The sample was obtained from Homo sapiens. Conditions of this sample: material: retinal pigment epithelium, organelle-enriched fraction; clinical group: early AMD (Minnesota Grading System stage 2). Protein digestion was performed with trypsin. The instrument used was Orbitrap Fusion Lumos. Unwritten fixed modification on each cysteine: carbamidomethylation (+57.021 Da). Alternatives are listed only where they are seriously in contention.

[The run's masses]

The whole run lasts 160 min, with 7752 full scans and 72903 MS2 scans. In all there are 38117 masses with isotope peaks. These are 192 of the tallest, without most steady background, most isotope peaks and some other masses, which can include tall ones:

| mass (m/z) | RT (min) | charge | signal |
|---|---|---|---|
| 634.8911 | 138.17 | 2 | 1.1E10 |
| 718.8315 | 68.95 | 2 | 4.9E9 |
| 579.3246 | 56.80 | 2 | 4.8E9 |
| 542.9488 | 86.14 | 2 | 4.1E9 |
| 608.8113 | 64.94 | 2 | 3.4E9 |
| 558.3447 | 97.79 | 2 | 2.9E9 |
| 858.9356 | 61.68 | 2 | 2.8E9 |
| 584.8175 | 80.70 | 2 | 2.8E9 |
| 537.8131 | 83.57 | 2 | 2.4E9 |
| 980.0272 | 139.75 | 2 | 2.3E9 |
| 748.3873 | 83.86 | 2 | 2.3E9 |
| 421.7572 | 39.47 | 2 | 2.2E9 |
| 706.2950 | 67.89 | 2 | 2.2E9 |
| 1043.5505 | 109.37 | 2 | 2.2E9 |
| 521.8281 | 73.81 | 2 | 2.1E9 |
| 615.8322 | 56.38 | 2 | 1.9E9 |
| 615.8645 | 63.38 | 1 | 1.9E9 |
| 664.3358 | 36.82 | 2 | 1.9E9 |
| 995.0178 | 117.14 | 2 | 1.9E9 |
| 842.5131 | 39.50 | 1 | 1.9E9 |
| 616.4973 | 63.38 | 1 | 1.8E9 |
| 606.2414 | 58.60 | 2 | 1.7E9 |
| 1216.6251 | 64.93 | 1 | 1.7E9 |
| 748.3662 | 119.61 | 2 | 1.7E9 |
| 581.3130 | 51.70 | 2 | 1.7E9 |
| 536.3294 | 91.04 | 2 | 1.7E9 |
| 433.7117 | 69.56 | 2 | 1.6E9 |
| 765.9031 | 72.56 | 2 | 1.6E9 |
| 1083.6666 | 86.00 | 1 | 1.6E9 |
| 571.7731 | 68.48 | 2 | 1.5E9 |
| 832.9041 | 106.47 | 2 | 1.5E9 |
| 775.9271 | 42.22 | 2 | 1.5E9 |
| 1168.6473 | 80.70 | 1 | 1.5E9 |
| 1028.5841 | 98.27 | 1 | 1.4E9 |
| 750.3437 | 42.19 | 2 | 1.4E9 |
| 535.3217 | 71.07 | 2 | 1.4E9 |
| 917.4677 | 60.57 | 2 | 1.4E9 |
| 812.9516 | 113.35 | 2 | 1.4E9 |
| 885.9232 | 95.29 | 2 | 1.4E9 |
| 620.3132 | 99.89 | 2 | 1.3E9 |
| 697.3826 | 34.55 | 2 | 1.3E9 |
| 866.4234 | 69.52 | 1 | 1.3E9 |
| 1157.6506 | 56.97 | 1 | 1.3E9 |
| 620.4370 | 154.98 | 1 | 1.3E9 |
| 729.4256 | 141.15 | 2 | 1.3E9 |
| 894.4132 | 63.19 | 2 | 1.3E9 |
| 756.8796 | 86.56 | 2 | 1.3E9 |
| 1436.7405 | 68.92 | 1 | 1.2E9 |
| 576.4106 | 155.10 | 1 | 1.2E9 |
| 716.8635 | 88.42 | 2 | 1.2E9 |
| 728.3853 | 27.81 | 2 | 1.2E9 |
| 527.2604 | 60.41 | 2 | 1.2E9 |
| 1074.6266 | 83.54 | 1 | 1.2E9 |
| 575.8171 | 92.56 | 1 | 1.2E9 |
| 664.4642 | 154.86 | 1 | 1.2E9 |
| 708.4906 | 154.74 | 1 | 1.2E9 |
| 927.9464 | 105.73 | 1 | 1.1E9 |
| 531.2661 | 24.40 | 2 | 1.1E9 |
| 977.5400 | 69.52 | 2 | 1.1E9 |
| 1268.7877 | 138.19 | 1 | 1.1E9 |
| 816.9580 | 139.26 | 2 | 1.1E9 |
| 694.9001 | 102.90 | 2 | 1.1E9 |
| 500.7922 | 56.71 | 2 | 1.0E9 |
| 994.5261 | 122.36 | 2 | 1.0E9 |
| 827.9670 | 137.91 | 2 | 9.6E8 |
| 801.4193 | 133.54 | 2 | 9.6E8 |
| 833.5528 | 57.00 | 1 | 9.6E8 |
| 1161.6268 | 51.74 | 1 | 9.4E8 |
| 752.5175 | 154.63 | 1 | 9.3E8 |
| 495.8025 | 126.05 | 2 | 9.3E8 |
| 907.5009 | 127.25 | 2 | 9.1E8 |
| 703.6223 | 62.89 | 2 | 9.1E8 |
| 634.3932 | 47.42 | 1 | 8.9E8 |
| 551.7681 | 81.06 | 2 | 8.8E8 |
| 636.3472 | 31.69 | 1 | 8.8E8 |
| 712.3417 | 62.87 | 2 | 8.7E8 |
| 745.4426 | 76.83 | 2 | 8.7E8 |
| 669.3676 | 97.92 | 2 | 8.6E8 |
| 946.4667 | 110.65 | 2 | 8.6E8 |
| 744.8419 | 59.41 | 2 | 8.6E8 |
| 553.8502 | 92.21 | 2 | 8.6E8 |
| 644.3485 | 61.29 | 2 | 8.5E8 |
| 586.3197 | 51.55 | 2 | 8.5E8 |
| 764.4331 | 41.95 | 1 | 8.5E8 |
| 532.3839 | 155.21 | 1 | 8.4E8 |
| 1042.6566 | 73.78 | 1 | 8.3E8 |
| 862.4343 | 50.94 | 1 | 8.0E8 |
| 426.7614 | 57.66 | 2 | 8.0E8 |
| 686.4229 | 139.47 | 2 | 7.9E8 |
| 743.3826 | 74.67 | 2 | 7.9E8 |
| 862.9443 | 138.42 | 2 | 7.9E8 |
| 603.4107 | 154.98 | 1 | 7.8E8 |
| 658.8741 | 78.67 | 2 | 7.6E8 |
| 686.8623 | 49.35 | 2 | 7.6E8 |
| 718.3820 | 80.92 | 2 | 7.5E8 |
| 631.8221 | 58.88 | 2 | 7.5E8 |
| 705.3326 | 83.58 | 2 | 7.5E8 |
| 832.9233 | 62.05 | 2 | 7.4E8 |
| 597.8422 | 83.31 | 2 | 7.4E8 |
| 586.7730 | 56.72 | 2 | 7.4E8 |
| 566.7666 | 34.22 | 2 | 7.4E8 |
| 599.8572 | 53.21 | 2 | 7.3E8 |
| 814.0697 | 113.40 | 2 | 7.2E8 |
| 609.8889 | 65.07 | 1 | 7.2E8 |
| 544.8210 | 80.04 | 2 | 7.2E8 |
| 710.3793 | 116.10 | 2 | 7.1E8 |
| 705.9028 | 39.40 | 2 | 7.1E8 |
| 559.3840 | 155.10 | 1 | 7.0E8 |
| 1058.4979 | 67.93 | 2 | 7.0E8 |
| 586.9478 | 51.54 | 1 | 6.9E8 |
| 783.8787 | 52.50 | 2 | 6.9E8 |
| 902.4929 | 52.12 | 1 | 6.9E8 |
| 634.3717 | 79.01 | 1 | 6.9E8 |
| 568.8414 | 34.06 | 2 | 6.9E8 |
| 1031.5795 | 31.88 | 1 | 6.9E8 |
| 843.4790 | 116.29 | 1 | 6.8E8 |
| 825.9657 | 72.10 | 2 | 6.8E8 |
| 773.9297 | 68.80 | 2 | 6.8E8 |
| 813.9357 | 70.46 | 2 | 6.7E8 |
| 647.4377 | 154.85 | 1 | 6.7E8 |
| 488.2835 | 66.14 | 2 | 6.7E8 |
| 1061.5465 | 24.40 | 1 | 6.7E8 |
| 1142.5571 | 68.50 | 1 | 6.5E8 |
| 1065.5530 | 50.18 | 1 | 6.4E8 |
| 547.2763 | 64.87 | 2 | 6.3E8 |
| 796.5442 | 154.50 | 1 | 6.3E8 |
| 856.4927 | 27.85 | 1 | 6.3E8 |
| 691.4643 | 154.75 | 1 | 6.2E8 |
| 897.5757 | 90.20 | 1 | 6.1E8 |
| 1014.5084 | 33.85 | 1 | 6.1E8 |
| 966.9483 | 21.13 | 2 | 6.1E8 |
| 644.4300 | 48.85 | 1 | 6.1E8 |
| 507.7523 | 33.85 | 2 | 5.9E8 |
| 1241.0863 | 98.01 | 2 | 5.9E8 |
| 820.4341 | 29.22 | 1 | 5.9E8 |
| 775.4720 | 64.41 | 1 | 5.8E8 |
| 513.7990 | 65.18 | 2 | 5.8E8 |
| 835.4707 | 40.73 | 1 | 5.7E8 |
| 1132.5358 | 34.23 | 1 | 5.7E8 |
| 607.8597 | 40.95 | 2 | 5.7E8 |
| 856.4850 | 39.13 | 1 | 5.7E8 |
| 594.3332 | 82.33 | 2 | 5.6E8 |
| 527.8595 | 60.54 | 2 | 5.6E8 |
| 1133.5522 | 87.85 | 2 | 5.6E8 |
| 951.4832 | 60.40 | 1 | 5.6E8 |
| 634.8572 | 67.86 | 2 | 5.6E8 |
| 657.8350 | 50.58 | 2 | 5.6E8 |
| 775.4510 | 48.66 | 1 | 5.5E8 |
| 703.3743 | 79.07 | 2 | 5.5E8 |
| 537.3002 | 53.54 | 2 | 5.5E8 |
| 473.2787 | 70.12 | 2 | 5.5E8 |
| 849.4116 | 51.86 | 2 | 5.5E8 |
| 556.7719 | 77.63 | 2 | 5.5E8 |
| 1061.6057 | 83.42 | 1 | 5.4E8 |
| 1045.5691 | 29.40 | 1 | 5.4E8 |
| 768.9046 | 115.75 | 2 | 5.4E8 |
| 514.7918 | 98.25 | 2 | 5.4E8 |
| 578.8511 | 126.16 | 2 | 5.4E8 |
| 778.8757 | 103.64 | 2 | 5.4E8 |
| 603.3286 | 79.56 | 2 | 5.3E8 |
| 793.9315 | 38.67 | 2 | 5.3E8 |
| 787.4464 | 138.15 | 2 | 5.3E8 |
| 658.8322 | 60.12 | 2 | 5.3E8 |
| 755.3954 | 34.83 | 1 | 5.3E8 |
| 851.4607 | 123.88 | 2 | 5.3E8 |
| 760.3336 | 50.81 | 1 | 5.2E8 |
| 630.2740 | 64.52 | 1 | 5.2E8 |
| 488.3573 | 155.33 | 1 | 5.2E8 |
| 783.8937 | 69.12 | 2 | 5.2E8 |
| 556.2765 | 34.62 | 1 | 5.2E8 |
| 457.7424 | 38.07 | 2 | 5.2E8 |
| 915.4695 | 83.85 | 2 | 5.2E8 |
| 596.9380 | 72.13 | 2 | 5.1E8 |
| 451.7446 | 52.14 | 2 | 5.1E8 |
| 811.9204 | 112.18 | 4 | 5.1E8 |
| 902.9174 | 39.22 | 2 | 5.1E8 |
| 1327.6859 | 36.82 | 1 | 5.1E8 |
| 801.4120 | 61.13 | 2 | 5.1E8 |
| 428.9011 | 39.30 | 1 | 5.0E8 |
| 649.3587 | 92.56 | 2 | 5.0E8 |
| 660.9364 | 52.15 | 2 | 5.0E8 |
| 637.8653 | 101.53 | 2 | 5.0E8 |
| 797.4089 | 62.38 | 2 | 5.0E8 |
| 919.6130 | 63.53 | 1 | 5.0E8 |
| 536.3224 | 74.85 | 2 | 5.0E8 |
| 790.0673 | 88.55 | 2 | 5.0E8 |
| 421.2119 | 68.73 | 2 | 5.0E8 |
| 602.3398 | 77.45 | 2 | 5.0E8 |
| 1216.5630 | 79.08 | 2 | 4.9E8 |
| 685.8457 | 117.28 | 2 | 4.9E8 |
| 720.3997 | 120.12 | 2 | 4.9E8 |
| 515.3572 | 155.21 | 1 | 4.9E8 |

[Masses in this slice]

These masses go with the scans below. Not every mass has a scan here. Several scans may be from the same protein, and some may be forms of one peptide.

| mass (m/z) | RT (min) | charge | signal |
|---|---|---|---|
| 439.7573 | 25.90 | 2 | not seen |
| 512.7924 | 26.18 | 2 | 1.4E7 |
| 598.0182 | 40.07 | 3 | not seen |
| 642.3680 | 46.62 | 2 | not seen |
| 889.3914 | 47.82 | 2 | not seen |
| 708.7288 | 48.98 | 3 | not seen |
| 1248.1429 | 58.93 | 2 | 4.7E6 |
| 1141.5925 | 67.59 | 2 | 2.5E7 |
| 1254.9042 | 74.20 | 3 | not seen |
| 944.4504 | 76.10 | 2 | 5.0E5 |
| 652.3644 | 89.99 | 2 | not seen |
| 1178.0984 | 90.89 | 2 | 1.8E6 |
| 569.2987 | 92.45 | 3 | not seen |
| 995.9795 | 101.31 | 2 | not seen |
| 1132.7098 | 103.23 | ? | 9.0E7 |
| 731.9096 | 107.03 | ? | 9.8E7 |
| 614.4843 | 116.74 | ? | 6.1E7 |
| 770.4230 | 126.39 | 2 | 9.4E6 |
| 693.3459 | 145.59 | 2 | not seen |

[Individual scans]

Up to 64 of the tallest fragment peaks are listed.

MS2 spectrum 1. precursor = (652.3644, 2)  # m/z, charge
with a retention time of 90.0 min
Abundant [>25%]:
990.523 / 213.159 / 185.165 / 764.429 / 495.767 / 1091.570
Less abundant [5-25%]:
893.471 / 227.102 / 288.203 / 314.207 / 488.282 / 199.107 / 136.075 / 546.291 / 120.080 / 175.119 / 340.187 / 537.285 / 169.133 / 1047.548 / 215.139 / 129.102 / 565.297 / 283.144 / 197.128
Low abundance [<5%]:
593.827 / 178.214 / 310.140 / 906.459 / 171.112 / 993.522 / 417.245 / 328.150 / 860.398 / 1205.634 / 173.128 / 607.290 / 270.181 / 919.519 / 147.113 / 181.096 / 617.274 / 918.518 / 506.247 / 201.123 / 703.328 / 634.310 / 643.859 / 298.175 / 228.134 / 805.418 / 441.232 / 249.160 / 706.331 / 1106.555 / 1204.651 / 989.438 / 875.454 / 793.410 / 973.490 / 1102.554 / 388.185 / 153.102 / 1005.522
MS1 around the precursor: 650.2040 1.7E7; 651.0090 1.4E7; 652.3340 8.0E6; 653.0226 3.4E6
Likeliest peptide: VLTPELYAELR
Certainty: near certain, 99%
Interpreted peaks:
m/z 990.52: y(8)
m/z 213.16: b(2)
m/z 185.17: a(2)
m/z 764.43: y(6)
m/z 495.77: y(8)²⁺
m/z 1091.57: y(9)
m/z 893.47: y(7)
m/z 227.10: internal PE
m/z 288.20: y(2)
m/z 314.21: b(3)
m/z 488.28: y(4)
m/z 199.11: internal TP
m/z 136.08: Imm-Y
m/z 546.29: y(9)²⁺
m/z 175.12: y(1)
m/z 340.19: internal PEL
m/z 537.29: y(9)-H2O²⁺
m/z 215.14: internal LT
m/z 197.13: internal LT-H2O
m/z 593.83: y(10)-H2O²⁺
m/z 310.14: internal TPE-H2O
m/z 171.11: internal TP-CO
m/z 417.25: y(3)
m/z 328.15: internal TPE
m/z 181.10: internal TP-H2O
m/z 703.33: internal PELYAE
m/z 441.23: internal LTPE
m/z 1204.65: y(10)
m/z 875.45: y(7)-H2O
m/z 973.49: y(8)-NH3

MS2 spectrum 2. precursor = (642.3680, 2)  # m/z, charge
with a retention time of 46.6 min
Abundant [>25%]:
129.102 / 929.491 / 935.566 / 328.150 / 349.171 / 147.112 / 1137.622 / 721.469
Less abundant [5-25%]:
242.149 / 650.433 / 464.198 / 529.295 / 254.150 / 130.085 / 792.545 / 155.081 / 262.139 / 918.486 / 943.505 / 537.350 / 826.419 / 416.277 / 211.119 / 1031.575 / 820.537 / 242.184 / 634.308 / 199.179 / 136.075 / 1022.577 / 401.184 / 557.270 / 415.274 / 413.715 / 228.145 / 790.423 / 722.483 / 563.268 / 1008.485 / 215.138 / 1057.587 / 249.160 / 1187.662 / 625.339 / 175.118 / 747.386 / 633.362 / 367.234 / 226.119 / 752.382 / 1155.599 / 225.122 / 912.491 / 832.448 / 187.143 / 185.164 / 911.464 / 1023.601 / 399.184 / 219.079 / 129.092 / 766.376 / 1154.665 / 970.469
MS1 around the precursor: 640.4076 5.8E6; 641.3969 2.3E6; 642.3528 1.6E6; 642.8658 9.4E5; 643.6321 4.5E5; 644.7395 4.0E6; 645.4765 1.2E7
Likeliest peptide: ARIPVIAVDSDK
Certainty: near certain, 99%
Interpreted peaks:
m/z 129.10: y(1)-H2O
m/z 935.57: b(9)
m/z 349.17: y(3)
m/z 147.11: y(1)
m/z 1137.62: b(11)
m/z 721.47: b(7)
m/z 650.43: b(6)
m/z 464.20: y(4)
m/z 130.09: y(1)-NH3
m/z 792.55: a(8)
m/z 262.14: y(2)
m/z 943.51: y(9)
m/z 537.35: b(5)
m/z 211.12: b(2)-NH3
m/z 820.54: b(8)
m/z 634.31: y(6)
m/z 228.15: b(2)
m/z 563.27: y(5)
m/z 747.39: y(7)
m/z 633.36: p-H2O²⁺

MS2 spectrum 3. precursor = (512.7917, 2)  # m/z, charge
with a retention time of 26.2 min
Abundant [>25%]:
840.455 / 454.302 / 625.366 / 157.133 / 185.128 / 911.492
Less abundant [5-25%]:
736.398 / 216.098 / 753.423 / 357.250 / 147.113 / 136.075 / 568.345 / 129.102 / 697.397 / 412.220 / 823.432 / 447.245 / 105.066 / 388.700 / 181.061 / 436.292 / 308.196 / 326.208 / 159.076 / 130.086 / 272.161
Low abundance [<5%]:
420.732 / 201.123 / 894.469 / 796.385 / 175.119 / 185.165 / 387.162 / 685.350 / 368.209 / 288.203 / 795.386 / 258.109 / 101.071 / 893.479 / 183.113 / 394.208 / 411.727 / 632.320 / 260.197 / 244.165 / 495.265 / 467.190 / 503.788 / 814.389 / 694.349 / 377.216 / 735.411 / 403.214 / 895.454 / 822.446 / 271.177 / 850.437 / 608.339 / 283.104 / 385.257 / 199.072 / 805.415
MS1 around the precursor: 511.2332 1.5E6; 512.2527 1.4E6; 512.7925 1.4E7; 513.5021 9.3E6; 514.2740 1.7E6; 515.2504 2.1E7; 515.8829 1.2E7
Likeliest peptide: LASQGNPPLK
Certainty: near certain, 99%
Interpreted peaks:
m/z 840.46: y(8)
m/z 454.30: y(4)
m/z 625.37: y(6)
m/z 157.13: a(2)
m/z 185.13: b(2)
m/z 911.49: y(9)
m/z 736.40: y(7)-NH3
m/z 216.10: internal SQ
m/z 753.42: y(7)
m/z 357.25: y(3)
m/z 147.11: y(1)
m/z 568.35: y(5)
m/z 129.10: y(1)-H2O
m/z 412.22: y(8)-NH3²⁺
m/z 823.43: y(8)-NH3
m/z 447.25: y(9)-H2O²⁺
m/z 436.29: y(4)-H2O
m/z 308.20: internal PPL
m/z 159.08: internal AS
m/z 130.09: y(1)-NH3
m/z 272.16: b(3)
m/z 420.73: y(8)²⁺
m/z 894.47: y(9)-NH3
m/z 387.16: internal SQGN
m/z 101.07: Imm-Q
m/z 893.48: y(9)-H2O
m/z 411.73: y(8)-H2O²⁺
m/z 260.20: y(2)
m/z 244.17: a(3)
m/z 503.79: p-H2O²⁺
m/z 377.22: y(7)²⁺
m/z 822.45: y(8)-H2O
m/z 608.34: y(6)-NH3

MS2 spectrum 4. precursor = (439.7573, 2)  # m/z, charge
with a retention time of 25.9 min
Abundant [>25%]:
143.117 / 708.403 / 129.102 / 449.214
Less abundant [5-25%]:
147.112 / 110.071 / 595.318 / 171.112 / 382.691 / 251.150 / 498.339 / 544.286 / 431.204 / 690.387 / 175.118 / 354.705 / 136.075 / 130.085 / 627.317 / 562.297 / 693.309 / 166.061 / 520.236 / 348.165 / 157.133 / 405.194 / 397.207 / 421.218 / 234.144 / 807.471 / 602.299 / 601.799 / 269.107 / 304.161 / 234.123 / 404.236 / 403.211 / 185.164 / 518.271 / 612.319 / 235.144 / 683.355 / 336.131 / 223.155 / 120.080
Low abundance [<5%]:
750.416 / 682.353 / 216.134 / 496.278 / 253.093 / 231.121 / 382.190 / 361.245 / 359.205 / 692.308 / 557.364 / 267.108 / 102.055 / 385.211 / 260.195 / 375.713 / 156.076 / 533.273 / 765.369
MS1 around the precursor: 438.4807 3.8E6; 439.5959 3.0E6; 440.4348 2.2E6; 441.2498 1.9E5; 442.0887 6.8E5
Likeliest peptide: AVID[Dehydrated]HTIK
Certainty: very likely, 85%
Interpreted peaks:
m/z 143.12: a(2)
m/z 708.40: y(6)
m/z 129.10: y(1)-H2O
m/z 449.21: internal ID[Dehydrated]HT
m/z 147.11: y(1)
m/z 110.07: Imm-H
m/z 595.32: y(5)
m/z 171.11: b(2)
m/z 690.39: y(6)-H2O
m/z 354.71: y(6)²⁺
m/z 130.09: y(1)-NH3
m/z 348.17: internal ID[Dehydrated]H
m/z 807.47: y(7)
m/z 404.24: y(7)²⁺
m/z 518.27: b(5)
m/z 336.13: internal D[Dehydrated]HT
m/z 361.25: y(3)
m/z 260.20: y(2)

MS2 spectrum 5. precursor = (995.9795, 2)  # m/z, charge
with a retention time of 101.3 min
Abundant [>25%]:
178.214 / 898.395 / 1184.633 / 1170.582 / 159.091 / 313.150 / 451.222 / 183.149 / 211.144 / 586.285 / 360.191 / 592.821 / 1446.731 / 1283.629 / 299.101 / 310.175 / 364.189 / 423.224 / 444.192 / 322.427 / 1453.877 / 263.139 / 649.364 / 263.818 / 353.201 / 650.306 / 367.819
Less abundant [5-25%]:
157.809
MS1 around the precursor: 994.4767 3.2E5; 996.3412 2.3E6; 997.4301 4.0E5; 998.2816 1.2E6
Likeliest peptide: PTNMTYITNQAAVYFEK
Certainty: very likely, 90%
Interpreted peaks:
m/z 1170.58: y(10)
m/z 313.15: b(3)
m/z 586.29: y(4)
m/z 1446.73: y(12)
m/z 423.22: y(3)
m/z 444.19: b(4)

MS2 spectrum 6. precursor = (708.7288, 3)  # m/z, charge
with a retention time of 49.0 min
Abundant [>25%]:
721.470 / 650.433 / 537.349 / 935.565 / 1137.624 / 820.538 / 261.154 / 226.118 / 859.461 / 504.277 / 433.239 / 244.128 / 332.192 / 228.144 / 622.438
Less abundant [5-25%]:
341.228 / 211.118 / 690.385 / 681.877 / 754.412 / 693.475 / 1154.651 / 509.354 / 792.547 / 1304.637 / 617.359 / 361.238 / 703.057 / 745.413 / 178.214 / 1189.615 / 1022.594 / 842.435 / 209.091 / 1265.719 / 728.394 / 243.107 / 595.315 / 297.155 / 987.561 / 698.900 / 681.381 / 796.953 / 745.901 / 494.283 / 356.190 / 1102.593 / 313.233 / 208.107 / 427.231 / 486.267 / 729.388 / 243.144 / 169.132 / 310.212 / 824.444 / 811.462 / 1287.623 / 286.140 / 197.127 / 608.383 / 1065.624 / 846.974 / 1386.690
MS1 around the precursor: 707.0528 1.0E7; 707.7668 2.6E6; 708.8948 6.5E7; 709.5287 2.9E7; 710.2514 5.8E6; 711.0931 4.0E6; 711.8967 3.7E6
Relative to scan 2, this peptide measures about 840.44 Da heavier. Recurring here: that scan's b(2), b(5), b(6), b(7), b(8), b(9) and b(11). Moved by the same mass: that scan's y(1) to 987.56 (y(9) here), y(3) to 1189.62 (y(11) here), y(4) to 1304.64 (y(12) here).
Likeliest peptide: ARIPVIAVDSDKNQLATANK
Certainty: near certain, 99%
Interpreted peaks:
m/z 721.47: b(7)
m/z 650.43: b(6)
m/z 537.35: b(5)
m/z 935.57: b(9)
m/z 1137.62: b(11)
m/z 820.54: b(8)
m/z 261.15: y(2)
m/z 859.46: y(8)
m/z 504.28: y(5)
m/z 433.24: y(4)
m/z 244.13: y(2)-NH3
m/z 332.19: y(3)
m/z 228.14: b(2)
m/z 622.44: a(6)
m/z 341.23: b(3)
m/z 211.12: b(2)-NH3
m/z 690.39: b(13)²⁺
m/z 681.88: b(13)-NH3²⁺
m/z 754.41: b(14)²⁺
m/z 693.48: a(7)
m/z 509.35: a(5)
m/z 792.55: a(8)
m/z 1304.64: y(12)
m/z 617.36: y(6)
m/z 361.24: b(7)²⁺
m/z 703.06: p-NH3³⁺
m/z 745.41: y(7)
m/z 1189.62: y(11)
m/z 1022.59: b(10)
m/z 842.44: y(8)-NH3
m/z 1265.72: b(12)
m/z 728.39: y(7)-NH3
m/z 243.11: internal NQ
m/z 595.32: y(11)²⁺
m/z 987.56: y(9)
m/z 681.38: b(13)-H2O²⁺
m/z 745.90: b(14)-NH3²⁺
m/z 494.28: y(9)²⁺
m/z 356.19: internal NQL
m/z 313.23: a(3)
m/z 427.23: internal NQLA
m/z 486.27: y(5)-H2O
m/z 243.14: y(2)-H2O
m/z 169.13: internal PV-CO
m/z 310.21: internal IPV
m/z 1287.62: y(12)-NH3
m/z 286.14: internal AVD
m/z 197.13: internal PV
m/z 1386.69: y(13)-NH3

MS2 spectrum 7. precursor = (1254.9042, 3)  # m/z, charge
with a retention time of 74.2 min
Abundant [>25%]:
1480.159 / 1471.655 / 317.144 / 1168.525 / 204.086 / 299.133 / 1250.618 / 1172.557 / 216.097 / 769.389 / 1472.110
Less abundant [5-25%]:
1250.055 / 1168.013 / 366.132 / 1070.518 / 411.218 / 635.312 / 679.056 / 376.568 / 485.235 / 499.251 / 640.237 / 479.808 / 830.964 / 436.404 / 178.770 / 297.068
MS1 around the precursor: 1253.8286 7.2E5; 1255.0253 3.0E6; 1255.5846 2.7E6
Likeliest peptide: TNTLSTSVPNSYYPDETHTMASDTSSLVQSHTYK
Certainty: toss-up, 60%
Interpreted peaks:
m/z 1480.16: y(26)²⁺
m/z 1471.66: y(26)-NH3²⁺
m/z 317.14: b(3)
m/z 1168.53: y(21)²⁺+i
m/z 299.13: b(3)-H2O
m/z 1250.62: y(11)
m/z 216.10: b(2)
m/z 1168.01: y(21)²⁺
m/z 411.22: y(3)
m/z 635.31: y(5)
m/z 499.25: b(5)-H2O

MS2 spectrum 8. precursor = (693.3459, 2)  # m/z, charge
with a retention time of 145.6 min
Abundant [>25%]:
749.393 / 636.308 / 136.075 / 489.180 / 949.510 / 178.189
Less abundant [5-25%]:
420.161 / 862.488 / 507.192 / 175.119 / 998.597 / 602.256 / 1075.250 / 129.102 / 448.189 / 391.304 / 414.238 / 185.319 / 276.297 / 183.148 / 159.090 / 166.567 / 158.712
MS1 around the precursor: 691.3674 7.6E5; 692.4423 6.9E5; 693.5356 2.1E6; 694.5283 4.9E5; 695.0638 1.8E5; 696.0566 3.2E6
Likeliest peptide: CLYSLINEAFR
Certainty: near certain, 99%
Interpreted peaks:
m/z 749.39: y(6)
m/z 636.31: y(5)
m/z 136.08: Imm-Y
m/z 949.51: y(8)
m/z 175.12: y(1)

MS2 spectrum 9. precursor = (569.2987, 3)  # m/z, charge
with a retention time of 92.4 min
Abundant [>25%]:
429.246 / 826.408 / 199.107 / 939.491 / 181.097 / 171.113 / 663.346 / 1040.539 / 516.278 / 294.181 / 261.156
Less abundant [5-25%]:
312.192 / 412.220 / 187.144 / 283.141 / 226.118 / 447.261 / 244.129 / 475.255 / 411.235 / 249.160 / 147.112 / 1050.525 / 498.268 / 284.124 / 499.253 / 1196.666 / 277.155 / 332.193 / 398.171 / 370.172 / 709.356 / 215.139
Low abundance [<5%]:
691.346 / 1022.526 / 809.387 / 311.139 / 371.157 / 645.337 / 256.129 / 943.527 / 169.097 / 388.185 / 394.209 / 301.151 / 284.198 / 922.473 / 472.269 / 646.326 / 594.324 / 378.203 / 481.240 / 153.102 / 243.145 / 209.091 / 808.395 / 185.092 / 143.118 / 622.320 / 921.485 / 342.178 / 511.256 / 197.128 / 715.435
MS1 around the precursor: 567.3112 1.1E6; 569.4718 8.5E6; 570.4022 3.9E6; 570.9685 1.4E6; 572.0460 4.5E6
Likeliest peptide: no confident match

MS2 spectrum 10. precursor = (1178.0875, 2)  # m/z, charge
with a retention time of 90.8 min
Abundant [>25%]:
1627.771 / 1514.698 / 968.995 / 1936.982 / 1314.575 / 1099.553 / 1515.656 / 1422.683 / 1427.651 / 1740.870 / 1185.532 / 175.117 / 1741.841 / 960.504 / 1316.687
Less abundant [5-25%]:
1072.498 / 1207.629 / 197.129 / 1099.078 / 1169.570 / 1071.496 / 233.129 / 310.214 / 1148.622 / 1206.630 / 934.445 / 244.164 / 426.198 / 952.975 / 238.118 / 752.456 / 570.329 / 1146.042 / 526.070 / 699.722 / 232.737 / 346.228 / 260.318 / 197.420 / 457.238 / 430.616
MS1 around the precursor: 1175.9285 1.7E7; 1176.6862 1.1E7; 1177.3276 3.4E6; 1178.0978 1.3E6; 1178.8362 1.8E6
Likeliest peptide: ASPYPVILSLENHCTLEQQR
Certainty: near certain, 99%
Interpreted peaks:
m/z 1627.77: y(13)
m/z 1514.70: y(12)
m/z 969.00: y(16)²⁺
m/z 1936.98: y(16)
m/z 1314.58: y(10)
m/z 1427.65: y(11)
m/z 1740.87: y(14)
m/z 1185.53: y(9)
m/z 175.12: y(1)
m/z 960.50: y(16)-NH3²⁺
m/z 1072.50: y(8)+i
m/z 197.13: internal PV
m/z 1099.08: y(18)²⁺
m/z 1169.57: p-NH3²⁺
m/z 1071.50: y(8)
m/z 310.21: internal PVI
m/z 934.45: y(7)
m/z 238.12: b(3)-H2O
m/z 570.33: internal PYPVI

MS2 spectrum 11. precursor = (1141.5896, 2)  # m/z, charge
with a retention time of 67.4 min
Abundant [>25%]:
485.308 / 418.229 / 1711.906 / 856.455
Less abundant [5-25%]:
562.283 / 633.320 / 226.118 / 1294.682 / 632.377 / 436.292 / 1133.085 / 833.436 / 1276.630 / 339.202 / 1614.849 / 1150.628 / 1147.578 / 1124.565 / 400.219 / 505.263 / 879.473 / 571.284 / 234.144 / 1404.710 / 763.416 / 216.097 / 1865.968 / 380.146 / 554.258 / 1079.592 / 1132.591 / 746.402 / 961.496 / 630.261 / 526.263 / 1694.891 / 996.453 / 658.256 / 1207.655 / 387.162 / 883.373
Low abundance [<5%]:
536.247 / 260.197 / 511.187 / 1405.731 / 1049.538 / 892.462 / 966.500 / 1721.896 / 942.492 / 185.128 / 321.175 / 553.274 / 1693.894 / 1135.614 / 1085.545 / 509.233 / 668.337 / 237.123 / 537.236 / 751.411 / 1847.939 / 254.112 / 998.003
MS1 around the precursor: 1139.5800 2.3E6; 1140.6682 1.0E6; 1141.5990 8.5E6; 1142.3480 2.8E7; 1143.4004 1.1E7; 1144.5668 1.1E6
Relative to scan 3, this peptide measures about 1257.60 Da heavier. Recurring here: scan 3's b(2). Shifted by that mass, divided by the ion's charge: that scan's y(1) to 1404.71 (y(13) here), y(3) to 1614.85 (y(15) here), y(4) to 1711.91 (y(16) here), y(8)²⁺ to 1049.54 (y(20)²⁺ here).
Likeliest peptide: LASQGNPPLKEWQSLAGSPSSK
Certainty: near certain, 99%
Interpreted peaks:
m/z 418.23: y(4)
m/z 1711.91: y(16)
m/z 856.46: y(16)²⁺
m/z 562.28: y(6)
m/z 633.32: y(7)
m/z 436.29: internal PPLK
m/z 1133.09: p-NH3²⁺
m/z 833.44: y(9)
m/z 1276.63: y(12)
m/z 1614.85: y(15)
m/z 1147.58: y(11)
m/z 400.22: b(4)
m/z 505.26: y(5)
m/z 571.28: b(6)
m/z 234.14: y(2)
m/z 1404.71: y(13)
m/z 216.10: internal SQ
m/z 554.26: b(6)-NH3
m/z 1132.59: p-H2O²⁺
m/z 746.40: y(8)
m/z 961.50: y(10)
m/z 1694.89: y(16)-NH3
m/z 387.16: internal SQGN
m/z 1049.54: y(20)²⁺
m/z 185.13: b(2)
m/z 321.18: y(3)
m/z 553.27: b(6)-H2O
m/z 1693.89: y(16)-H2O
m/z 1135.61: b(11)
m/z 668.34: b(7)
m/z 751.41: internal PPLKEW
m/z 1847.94: b(18)-NH3

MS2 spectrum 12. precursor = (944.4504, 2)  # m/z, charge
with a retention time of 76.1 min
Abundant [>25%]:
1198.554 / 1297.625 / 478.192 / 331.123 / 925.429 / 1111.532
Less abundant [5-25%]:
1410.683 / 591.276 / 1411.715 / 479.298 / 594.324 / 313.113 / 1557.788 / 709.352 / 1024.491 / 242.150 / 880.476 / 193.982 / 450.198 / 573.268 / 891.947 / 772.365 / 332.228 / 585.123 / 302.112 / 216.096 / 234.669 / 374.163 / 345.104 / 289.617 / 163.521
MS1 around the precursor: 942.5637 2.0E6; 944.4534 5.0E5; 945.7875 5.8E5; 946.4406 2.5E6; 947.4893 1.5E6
Likeliest peptide: DSQFLVSSVTDDDFGKK
Certainty: near certain, 99%
Interpreted peaks:
m/z 1198.55: y(11)
m/z 1297.63: y(12)
m/z 478.19: b(4)
m/z 331.12: b(3)
m/z 925.43: y(8)
m/z 1111.53: y(10)
m/z 591.28: b(5)
m/z 479.30: y(4)
m/z 594.32: y(5)
m/z 313.11: b(3)-H2O
m/z 1557.79: y(14)
m/z 709.35: y(6)
m/z 1024.49: y(9)
m/z 450.20: a(4)
m/z 573.27: b(5)-H2O
m/z 332.23: y(3)
m/z 216.10: internal SQ

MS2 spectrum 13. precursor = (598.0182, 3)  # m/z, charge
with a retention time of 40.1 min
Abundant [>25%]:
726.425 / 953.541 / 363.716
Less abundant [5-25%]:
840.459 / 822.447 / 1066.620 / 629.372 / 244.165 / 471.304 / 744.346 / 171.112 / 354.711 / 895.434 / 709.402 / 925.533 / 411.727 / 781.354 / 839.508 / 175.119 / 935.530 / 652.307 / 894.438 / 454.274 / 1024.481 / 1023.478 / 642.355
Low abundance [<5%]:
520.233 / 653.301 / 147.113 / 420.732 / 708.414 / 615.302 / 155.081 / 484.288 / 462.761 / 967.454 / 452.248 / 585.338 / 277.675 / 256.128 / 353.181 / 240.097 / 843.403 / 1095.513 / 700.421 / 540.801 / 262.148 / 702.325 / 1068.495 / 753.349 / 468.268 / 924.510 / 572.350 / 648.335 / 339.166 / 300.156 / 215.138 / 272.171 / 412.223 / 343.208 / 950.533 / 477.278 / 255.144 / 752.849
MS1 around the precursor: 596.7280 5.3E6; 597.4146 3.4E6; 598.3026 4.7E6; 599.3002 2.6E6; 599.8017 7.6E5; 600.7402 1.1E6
Likeliest peptide: KGQGLTGPTLLPGTPARK
Certainty: near certain, 99%
Interpreted peaks:
m/z 726.43: y(7)
m/z 953.54: b(10)
m/z 363.72: y(7)²⁺
m/z 840.46: b(9)
m/z 822.45: b(9)-H2O
m/z 1066.62: b(11)
m/z 629.37: y(6)
m/z 471.30: y(4)
m/z 171.11: internal GL
m/z 354.71: y(7)-H2O²⁺
m/z 709.40: y(7)-NH3
m/z 411.73: b(9)-H2O²⁺
m/z 839.51: y(8)
m/z 935.53: b(10)-H2O
m/z 454.27: y(4)-NH3
m/z 642.36: b(7)
m/z 147.11: y(1)
m/z 420.73: b(9)²⁺
m/z 708.41: y(7)-H2O
m/z 155.08: internal GP
m/z 484.29: b(5)
m/z 585.34: b(6)
m/z 277.68: y(5)-H2O²⁺
m/z 256.13: internal TGP
m/z 353.18: internal PGTP
m/z 468.27: b(10)-H2O²⁺
m/z 572.35: y(5)
m/z 215.14: internal LT
m/z 412.22: b(9)-NH3²⁺
m/z 477.28: b(10)²⁺

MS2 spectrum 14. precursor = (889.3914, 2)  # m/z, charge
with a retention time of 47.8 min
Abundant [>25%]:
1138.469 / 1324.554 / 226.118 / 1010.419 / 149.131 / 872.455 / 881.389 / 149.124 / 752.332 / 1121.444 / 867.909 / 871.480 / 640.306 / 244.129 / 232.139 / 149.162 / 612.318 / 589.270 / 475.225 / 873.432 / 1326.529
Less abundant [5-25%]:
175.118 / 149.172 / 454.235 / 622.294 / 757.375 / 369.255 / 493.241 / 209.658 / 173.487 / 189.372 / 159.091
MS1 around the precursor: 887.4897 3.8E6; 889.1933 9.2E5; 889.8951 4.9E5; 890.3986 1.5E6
Likeliest peptide: [Gln->pyro-Glu]-QVDKWQEEYNGGEGR
Certainty: near certain, 99%
Interpreted peaks:
m/z 1138.47: y(10)
m/z 1324.55: y(11)
m/z 1010.42: y(9)
m/z 881.39: y(8)
m/z 752.33: y(7)
m/z 1121.44: y(10)-NH3
m/z 640.31: b(5)
m/z 244.13: internal DK
m/z 232.14: y(2)
m/z 612.32: a(5)
m/z 589.27: y(6)
m/z 475.23: y(5)
m/z 175.12: y(1)
m/z 454.24: b(4)
m/z 622.29: b(5)-H2O
m/z 159.09: Imm-W

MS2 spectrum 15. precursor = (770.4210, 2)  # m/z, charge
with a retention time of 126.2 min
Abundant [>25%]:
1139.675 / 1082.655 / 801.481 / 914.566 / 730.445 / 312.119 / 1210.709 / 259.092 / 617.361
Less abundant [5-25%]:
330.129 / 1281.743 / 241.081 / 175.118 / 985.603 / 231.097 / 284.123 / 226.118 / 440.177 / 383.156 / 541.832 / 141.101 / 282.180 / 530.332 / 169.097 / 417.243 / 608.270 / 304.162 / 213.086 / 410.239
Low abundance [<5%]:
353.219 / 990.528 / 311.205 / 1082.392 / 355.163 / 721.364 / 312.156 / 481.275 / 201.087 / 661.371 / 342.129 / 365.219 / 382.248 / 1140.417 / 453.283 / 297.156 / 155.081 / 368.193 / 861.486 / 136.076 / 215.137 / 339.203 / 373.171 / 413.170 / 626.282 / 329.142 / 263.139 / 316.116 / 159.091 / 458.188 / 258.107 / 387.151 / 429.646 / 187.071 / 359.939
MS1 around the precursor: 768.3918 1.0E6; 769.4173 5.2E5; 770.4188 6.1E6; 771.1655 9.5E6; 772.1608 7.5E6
Likeliest peptide: EEAAGPALALSLIER
Certainty: near certain, 99%
Interpreted peaks:
m/z 1139.68: y(11)
m/z 1082.66: y(10)
m/z 801.48: y(7)
m/z 914.57: y(8)
m/z 730.45: y(6)
m/z 312.12: b(3)-H2O
m/z 1210.71: y(12)
m/z 259.09: b(2)
m/z 617.36: y(5)
m/z 330.13: b(3)
m/z 1281.74: y(13)
m/z 241.08: b(2)-H2O
m/z 175.12: y(1)
m/z 985.60: y(9)
m/z 231.10: a(2)
m/z 226.12: internal AGP
m/z 440.18: b(5)-H2O
m/z 383.16: b(4)-H2O
m/z 541.83: y(10)²⁺
m/z 141.10: internal PA-CO
m/z 282.18: internal PAL
m/z 530.33: y(4)
m/z 169.10: internal PA
m/z 417.24: y(3)
m/z 608.27: b(7)-H2O
m/z 304.16: y(2)
m/z 353.22: internal PALA
m/z 201.09: internal EA
m/z 297.16: internal AAGP
m/z 155.08: internal GP
m/z 339.20: internal GPAL
m/z 626.28: b(7)
m/z 458.19: b(5)

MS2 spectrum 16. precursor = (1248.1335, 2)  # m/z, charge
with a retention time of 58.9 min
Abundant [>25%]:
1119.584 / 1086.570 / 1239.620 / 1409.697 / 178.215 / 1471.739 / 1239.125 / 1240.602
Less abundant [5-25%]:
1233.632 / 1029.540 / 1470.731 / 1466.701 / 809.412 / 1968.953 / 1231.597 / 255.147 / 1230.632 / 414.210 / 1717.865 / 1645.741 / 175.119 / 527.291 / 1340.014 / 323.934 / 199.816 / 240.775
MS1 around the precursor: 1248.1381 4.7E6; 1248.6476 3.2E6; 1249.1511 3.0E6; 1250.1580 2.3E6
Likeliest peptide: AADRLPNLSSPSAEGPPGPPSGPAPR
Certainty: very likely, 90%
Interpreted peaks:
m/z 1119.58: y(23)²⁺
m/z 1086.57: y(12)
m/z 1239.62: p-NH3²⁺
m/z 1409.70: b(14)
m/z 1471.74: y(16)+i
m/z 1239.13: p-H2O²⁺
m/z 1029.54: y(11)
m/z 1470.73: y(16)
m/z 1466.70: b(15)
m/z 1968.95: y(21)
m/z 255.15: y(2)-NH3
m/z 414.21: b(4)
m/z 1717.87: b(18)
m/z 175.12: y(1)
m/z 527.29: b(5)

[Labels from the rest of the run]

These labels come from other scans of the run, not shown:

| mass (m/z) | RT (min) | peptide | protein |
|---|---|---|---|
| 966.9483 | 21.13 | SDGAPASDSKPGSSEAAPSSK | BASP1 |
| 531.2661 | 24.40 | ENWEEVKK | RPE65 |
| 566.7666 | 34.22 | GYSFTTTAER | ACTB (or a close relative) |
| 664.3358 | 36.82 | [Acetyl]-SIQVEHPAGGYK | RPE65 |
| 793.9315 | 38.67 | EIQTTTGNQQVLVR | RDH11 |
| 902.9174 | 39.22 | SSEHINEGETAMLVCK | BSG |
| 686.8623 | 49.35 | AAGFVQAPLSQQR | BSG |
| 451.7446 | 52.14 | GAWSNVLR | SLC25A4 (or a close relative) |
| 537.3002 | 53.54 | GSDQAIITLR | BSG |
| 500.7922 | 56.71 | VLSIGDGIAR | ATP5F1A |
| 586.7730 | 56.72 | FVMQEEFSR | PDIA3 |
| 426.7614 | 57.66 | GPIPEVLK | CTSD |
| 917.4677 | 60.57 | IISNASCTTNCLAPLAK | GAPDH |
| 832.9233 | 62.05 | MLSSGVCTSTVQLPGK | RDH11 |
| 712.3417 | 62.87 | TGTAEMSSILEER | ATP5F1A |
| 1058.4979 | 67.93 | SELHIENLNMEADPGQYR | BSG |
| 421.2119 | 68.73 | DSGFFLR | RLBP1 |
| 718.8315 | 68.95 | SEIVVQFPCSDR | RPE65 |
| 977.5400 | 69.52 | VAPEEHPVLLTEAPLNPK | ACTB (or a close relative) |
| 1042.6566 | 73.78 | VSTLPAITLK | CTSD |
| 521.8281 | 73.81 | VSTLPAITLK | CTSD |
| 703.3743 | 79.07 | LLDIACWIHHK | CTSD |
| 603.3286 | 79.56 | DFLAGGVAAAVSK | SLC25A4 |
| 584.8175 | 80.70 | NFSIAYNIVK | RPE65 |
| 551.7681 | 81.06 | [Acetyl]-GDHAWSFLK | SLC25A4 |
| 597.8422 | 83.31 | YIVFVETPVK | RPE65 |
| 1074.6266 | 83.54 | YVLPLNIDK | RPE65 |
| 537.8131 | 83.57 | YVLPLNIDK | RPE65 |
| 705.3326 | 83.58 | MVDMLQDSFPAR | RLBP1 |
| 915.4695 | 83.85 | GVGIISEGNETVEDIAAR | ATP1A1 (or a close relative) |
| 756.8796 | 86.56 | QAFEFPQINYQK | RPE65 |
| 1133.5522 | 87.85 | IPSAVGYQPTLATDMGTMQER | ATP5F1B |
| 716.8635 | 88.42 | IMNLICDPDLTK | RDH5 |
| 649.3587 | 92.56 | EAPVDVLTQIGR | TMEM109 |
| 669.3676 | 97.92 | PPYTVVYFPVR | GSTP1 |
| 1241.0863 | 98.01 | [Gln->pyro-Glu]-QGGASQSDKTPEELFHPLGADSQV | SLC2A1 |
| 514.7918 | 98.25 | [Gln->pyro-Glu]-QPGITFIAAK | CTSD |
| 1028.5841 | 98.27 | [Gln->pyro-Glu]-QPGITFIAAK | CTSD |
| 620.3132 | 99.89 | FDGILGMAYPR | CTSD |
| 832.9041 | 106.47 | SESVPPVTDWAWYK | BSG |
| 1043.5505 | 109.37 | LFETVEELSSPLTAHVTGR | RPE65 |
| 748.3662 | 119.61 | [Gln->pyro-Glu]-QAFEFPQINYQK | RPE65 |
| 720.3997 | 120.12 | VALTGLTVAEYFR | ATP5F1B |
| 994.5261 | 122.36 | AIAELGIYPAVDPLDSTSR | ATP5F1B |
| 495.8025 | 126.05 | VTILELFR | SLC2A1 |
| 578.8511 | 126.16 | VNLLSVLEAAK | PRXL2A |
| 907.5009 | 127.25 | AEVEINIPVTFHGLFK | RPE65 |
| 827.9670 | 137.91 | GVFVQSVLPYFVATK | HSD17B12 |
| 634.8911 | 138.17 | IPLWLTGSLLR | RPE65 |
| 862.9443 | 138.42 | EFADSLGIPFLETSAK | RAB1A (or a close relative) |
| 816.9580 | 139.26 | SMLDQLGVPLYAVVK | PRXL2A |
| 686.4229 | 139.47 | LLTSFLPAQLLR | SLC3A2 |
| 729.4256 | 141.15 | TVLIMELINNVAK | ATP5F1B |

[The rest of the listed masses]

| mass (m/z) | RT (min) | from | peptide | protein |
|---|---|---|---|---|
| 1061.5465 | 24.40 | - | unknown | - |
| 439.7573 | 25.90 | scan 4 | AVID[Dehydrated]HTIK | EHHADH |
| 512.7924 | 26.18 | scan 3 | LASQGNPPLK | EHHADH |
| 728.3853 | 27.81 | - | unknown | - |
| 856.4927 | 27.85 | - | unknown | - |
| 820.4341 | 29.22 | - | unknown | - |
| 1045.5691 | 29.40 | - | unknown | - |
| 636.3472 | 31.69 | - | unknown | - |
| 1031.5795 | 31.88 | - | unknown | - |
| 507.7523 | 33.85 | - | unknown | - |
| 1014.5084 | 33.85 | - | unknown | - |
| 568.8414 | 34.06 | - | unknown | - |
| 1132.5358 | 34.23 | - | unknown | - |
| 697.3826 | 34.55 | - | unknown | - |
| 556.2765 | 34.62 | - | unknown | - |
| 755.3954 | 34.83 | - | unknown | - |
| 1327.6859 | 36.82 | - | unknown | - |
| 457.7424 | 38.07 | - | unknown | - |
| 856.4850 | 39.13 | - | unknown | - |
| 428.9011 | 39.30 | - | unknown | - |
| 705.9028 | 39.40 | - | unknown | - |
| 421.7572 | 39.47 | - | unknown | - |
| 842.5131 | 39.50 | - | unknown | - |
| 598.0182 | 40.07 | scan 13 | KGQGLTGPTLLPGTPARK | EHHADH |
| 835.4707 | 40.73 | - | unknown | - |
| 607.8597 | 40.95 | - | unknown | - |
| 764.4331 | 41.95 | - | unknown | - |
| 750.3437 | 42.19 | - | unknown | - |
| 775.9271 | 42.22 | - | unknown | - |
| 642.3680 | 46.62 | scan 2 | ARIPVIAVDSDK | EHHADH |
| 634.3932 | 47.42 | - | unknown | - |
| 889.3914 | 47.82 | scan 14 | [Gln->pyro-Glu]-QVDKWQEEYNGGEGR | PTPRM |
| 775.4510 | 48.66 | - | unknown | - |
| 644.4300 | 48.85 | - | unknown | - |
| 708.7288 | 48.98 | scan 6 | ARIPVIAVDSDKNQLATANK | EHHADH |
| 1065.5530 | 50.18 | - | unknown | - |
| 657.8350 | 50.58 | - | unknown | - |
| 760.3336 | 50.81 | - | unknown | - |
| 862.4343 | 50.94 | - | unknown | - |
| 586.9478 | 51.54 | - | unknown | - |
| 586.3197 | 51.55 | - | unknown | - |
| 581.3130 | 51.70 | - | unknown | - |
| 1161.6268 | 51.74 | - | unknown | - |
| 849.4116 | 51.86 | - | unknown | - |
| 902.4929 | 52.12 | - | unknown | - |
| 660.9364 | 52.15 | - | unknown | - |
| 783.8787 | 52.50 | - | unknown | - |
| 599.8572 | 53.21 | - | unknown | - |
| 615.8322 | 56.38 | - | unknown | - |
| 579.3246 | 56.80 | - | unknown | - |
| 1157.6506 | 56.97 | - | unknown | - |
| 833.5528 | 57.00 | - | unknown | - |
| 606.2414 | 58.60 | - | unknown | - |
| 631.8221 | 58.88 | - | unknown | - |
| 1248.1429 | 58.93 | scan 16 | AADRLPNLSSPSAEGPPGPPSGPAPR | TOM1 |
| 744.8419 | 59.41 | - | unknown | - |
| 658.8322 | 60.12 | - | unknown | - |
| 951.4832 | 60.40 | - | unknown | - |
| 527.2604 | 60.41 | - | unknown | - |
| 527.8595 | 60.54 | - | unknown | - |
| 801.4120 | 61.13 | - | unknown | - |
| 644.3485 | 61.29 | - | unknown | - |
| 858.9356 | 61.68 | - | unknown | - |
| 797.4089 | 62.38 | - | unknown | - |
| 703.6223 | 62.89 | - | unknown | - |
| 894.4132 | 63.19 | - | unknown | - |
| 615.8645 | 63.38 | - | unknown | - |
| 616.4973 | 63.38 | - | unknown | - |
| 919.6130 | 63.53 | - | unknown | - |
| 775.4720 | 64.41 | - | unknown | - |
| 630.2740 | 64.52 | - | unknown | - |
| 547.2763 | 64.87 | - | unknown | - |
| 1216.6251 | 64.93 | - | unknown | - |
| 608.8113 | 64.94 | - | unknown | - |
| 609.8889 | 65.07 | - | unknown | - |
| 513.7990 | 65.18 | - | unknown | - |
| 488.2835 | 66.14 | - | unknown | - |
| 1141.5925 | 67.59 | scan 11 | LASQGNPPLKEWQSLAGSPSSK | EHHADH |
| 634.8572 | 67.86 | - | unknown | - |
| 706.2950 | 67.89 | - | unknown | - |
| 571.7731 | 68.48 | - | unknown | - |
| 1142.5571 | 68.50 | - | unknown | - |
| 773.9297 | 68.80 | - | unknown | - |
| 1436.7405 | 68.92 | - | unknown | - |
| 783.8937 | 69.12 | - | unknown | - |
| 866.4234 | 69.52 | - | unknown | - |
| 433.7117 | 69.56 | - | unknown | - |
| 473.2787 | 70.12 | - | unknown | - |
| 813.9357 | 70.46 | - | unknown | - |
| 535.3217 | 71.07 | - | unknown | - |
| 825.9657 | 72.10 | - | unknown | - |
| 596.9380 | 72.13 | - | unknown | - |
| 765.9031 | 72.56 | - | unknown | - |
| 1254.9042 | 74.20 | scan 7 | TNTLSTSVPNSYYPDETHTMASDTSSLVQSHTYK (uncertain) | PTPRM, if the peptide is right |
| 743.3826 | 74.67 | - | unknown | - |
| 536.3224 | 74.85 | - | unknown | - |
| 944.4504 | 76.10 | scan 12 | DSQFLVSSVTDDDFGKK | NFXL1 |
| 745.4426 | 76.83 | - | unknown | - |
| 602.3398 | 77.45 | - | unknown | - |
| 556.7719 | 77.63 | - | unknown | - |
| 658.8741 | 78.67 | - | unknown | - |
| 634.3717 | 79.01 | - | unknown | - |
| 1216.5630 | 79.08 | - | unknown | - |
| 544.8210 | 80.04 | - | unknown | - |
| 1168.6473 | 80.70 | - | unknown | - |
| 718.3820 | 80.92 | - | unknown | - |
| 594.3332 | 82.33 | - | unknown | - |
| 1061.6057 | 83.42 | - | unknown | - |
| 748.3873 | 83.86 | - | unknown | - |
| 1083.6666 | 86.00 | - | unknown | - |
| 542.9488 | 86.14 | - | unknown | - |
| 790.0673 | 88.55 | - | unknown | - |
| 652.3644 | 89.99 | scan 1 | VLTPELYAELR | CKB |
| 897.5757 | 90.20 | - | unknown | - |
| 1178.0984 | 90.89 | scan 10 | ASPYPVILSLENHCTLEQQR | PLCD1 |
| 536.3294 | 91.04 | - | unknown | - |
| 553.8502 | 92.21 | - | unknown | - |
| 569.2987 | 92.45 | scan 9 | unknown | - |
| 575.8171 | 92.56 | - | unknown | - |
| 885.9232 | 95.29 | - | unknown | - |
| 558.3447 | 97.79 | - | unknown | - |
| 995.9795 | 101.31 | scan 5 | PTNMTYITNQAAVYFEK | STIP1 |
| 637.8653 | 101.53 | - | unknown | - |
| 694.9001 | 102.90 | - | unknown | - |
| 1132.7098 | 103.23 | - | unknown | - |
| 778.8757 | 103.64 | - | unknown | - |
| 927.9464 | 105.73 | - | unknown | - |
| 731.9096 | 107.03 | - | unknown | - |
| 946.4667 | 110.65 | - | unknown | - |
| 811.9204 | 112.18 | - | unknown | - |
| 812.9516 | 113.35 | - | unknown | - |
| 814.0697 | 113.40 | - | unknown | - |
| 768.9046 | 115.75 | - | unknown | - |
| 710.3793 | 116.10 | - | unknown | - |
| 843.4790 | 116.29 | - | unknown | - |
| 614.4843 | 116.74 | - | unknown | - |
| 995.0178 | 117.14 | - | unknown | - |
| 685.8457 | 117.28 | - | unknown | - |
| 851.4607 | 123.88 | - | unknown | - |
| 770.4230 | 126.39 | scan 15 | EEAAGPALALSLIER | PLCD1 |
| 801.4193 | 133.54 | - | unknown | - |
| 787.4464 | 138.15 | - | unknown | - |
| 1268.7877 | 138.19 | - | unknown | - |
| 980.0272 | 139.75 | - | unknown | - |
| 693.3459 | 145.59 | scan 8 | CLYSLINEAFR | EHHADH |
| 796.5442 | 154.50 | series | likely a PEG-type polymer or detergent, in a series with steps of C2H4O | - |
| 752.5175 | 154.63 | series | likely a PEG-type polymer or detergent, in a series with steps of C2H4O | - |
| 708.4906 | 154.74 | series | likely a PEG-type polymer or detergent, in a series with steps of C2H4O | - |
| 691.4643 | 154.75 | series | likely a PEG-type polymer or detergent, in a series with steps of C2H4O | - |
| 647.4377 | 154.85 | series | likely a PEG-type polymer or detergent, in a series with steps of C2H4O | - |
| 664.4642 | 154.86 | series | likely a PEG-type polymer or detergent, in a series with steps of C2H4O | - |
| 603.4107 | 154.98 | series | likely a PEG-type polymer or detergent, in a series with steps of C2H4O | - |
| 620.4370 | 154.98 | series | likely a PEG-type polymer or detergent, in a series with steps of C2H4O | - |
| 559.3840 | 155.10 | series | likely a PEG-type polymer or detergent, in a series with steps of C2H4O | - |
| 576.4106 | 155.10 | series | likely a PEG-type polymer or detergent, in a series with steps of C2H4O | - |
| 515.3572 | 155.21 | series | likely a PEG-type polymer or detergent, in a series with steps of C2H4O | - |
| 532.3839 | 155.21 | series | likely a PEG-type polymer or detergent, in a series with steps of C2H4O | - |
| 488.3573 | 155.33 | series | likely a PEG-type polymer or detergent, in a series with steps of C2H4O | - |

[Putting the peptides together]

- Scans 2, 3, 4, 6, 8, 11 and 13: 7 peptides of Peroxisomal bifunctional enzyme (EHHADH, Q08426). These scans cover residues 39-46, 319-338, 535-552, 623-633 and 701-722 of its 723 residues.
- Scans 10 and 15: 2 peptides of 1-phosphatidylinositol 4,5-bisphosphate phosphodiesterase delta-1 (PLCD1, P51178). These scans cover residues 243-257 and 380-399 of its 756 residues.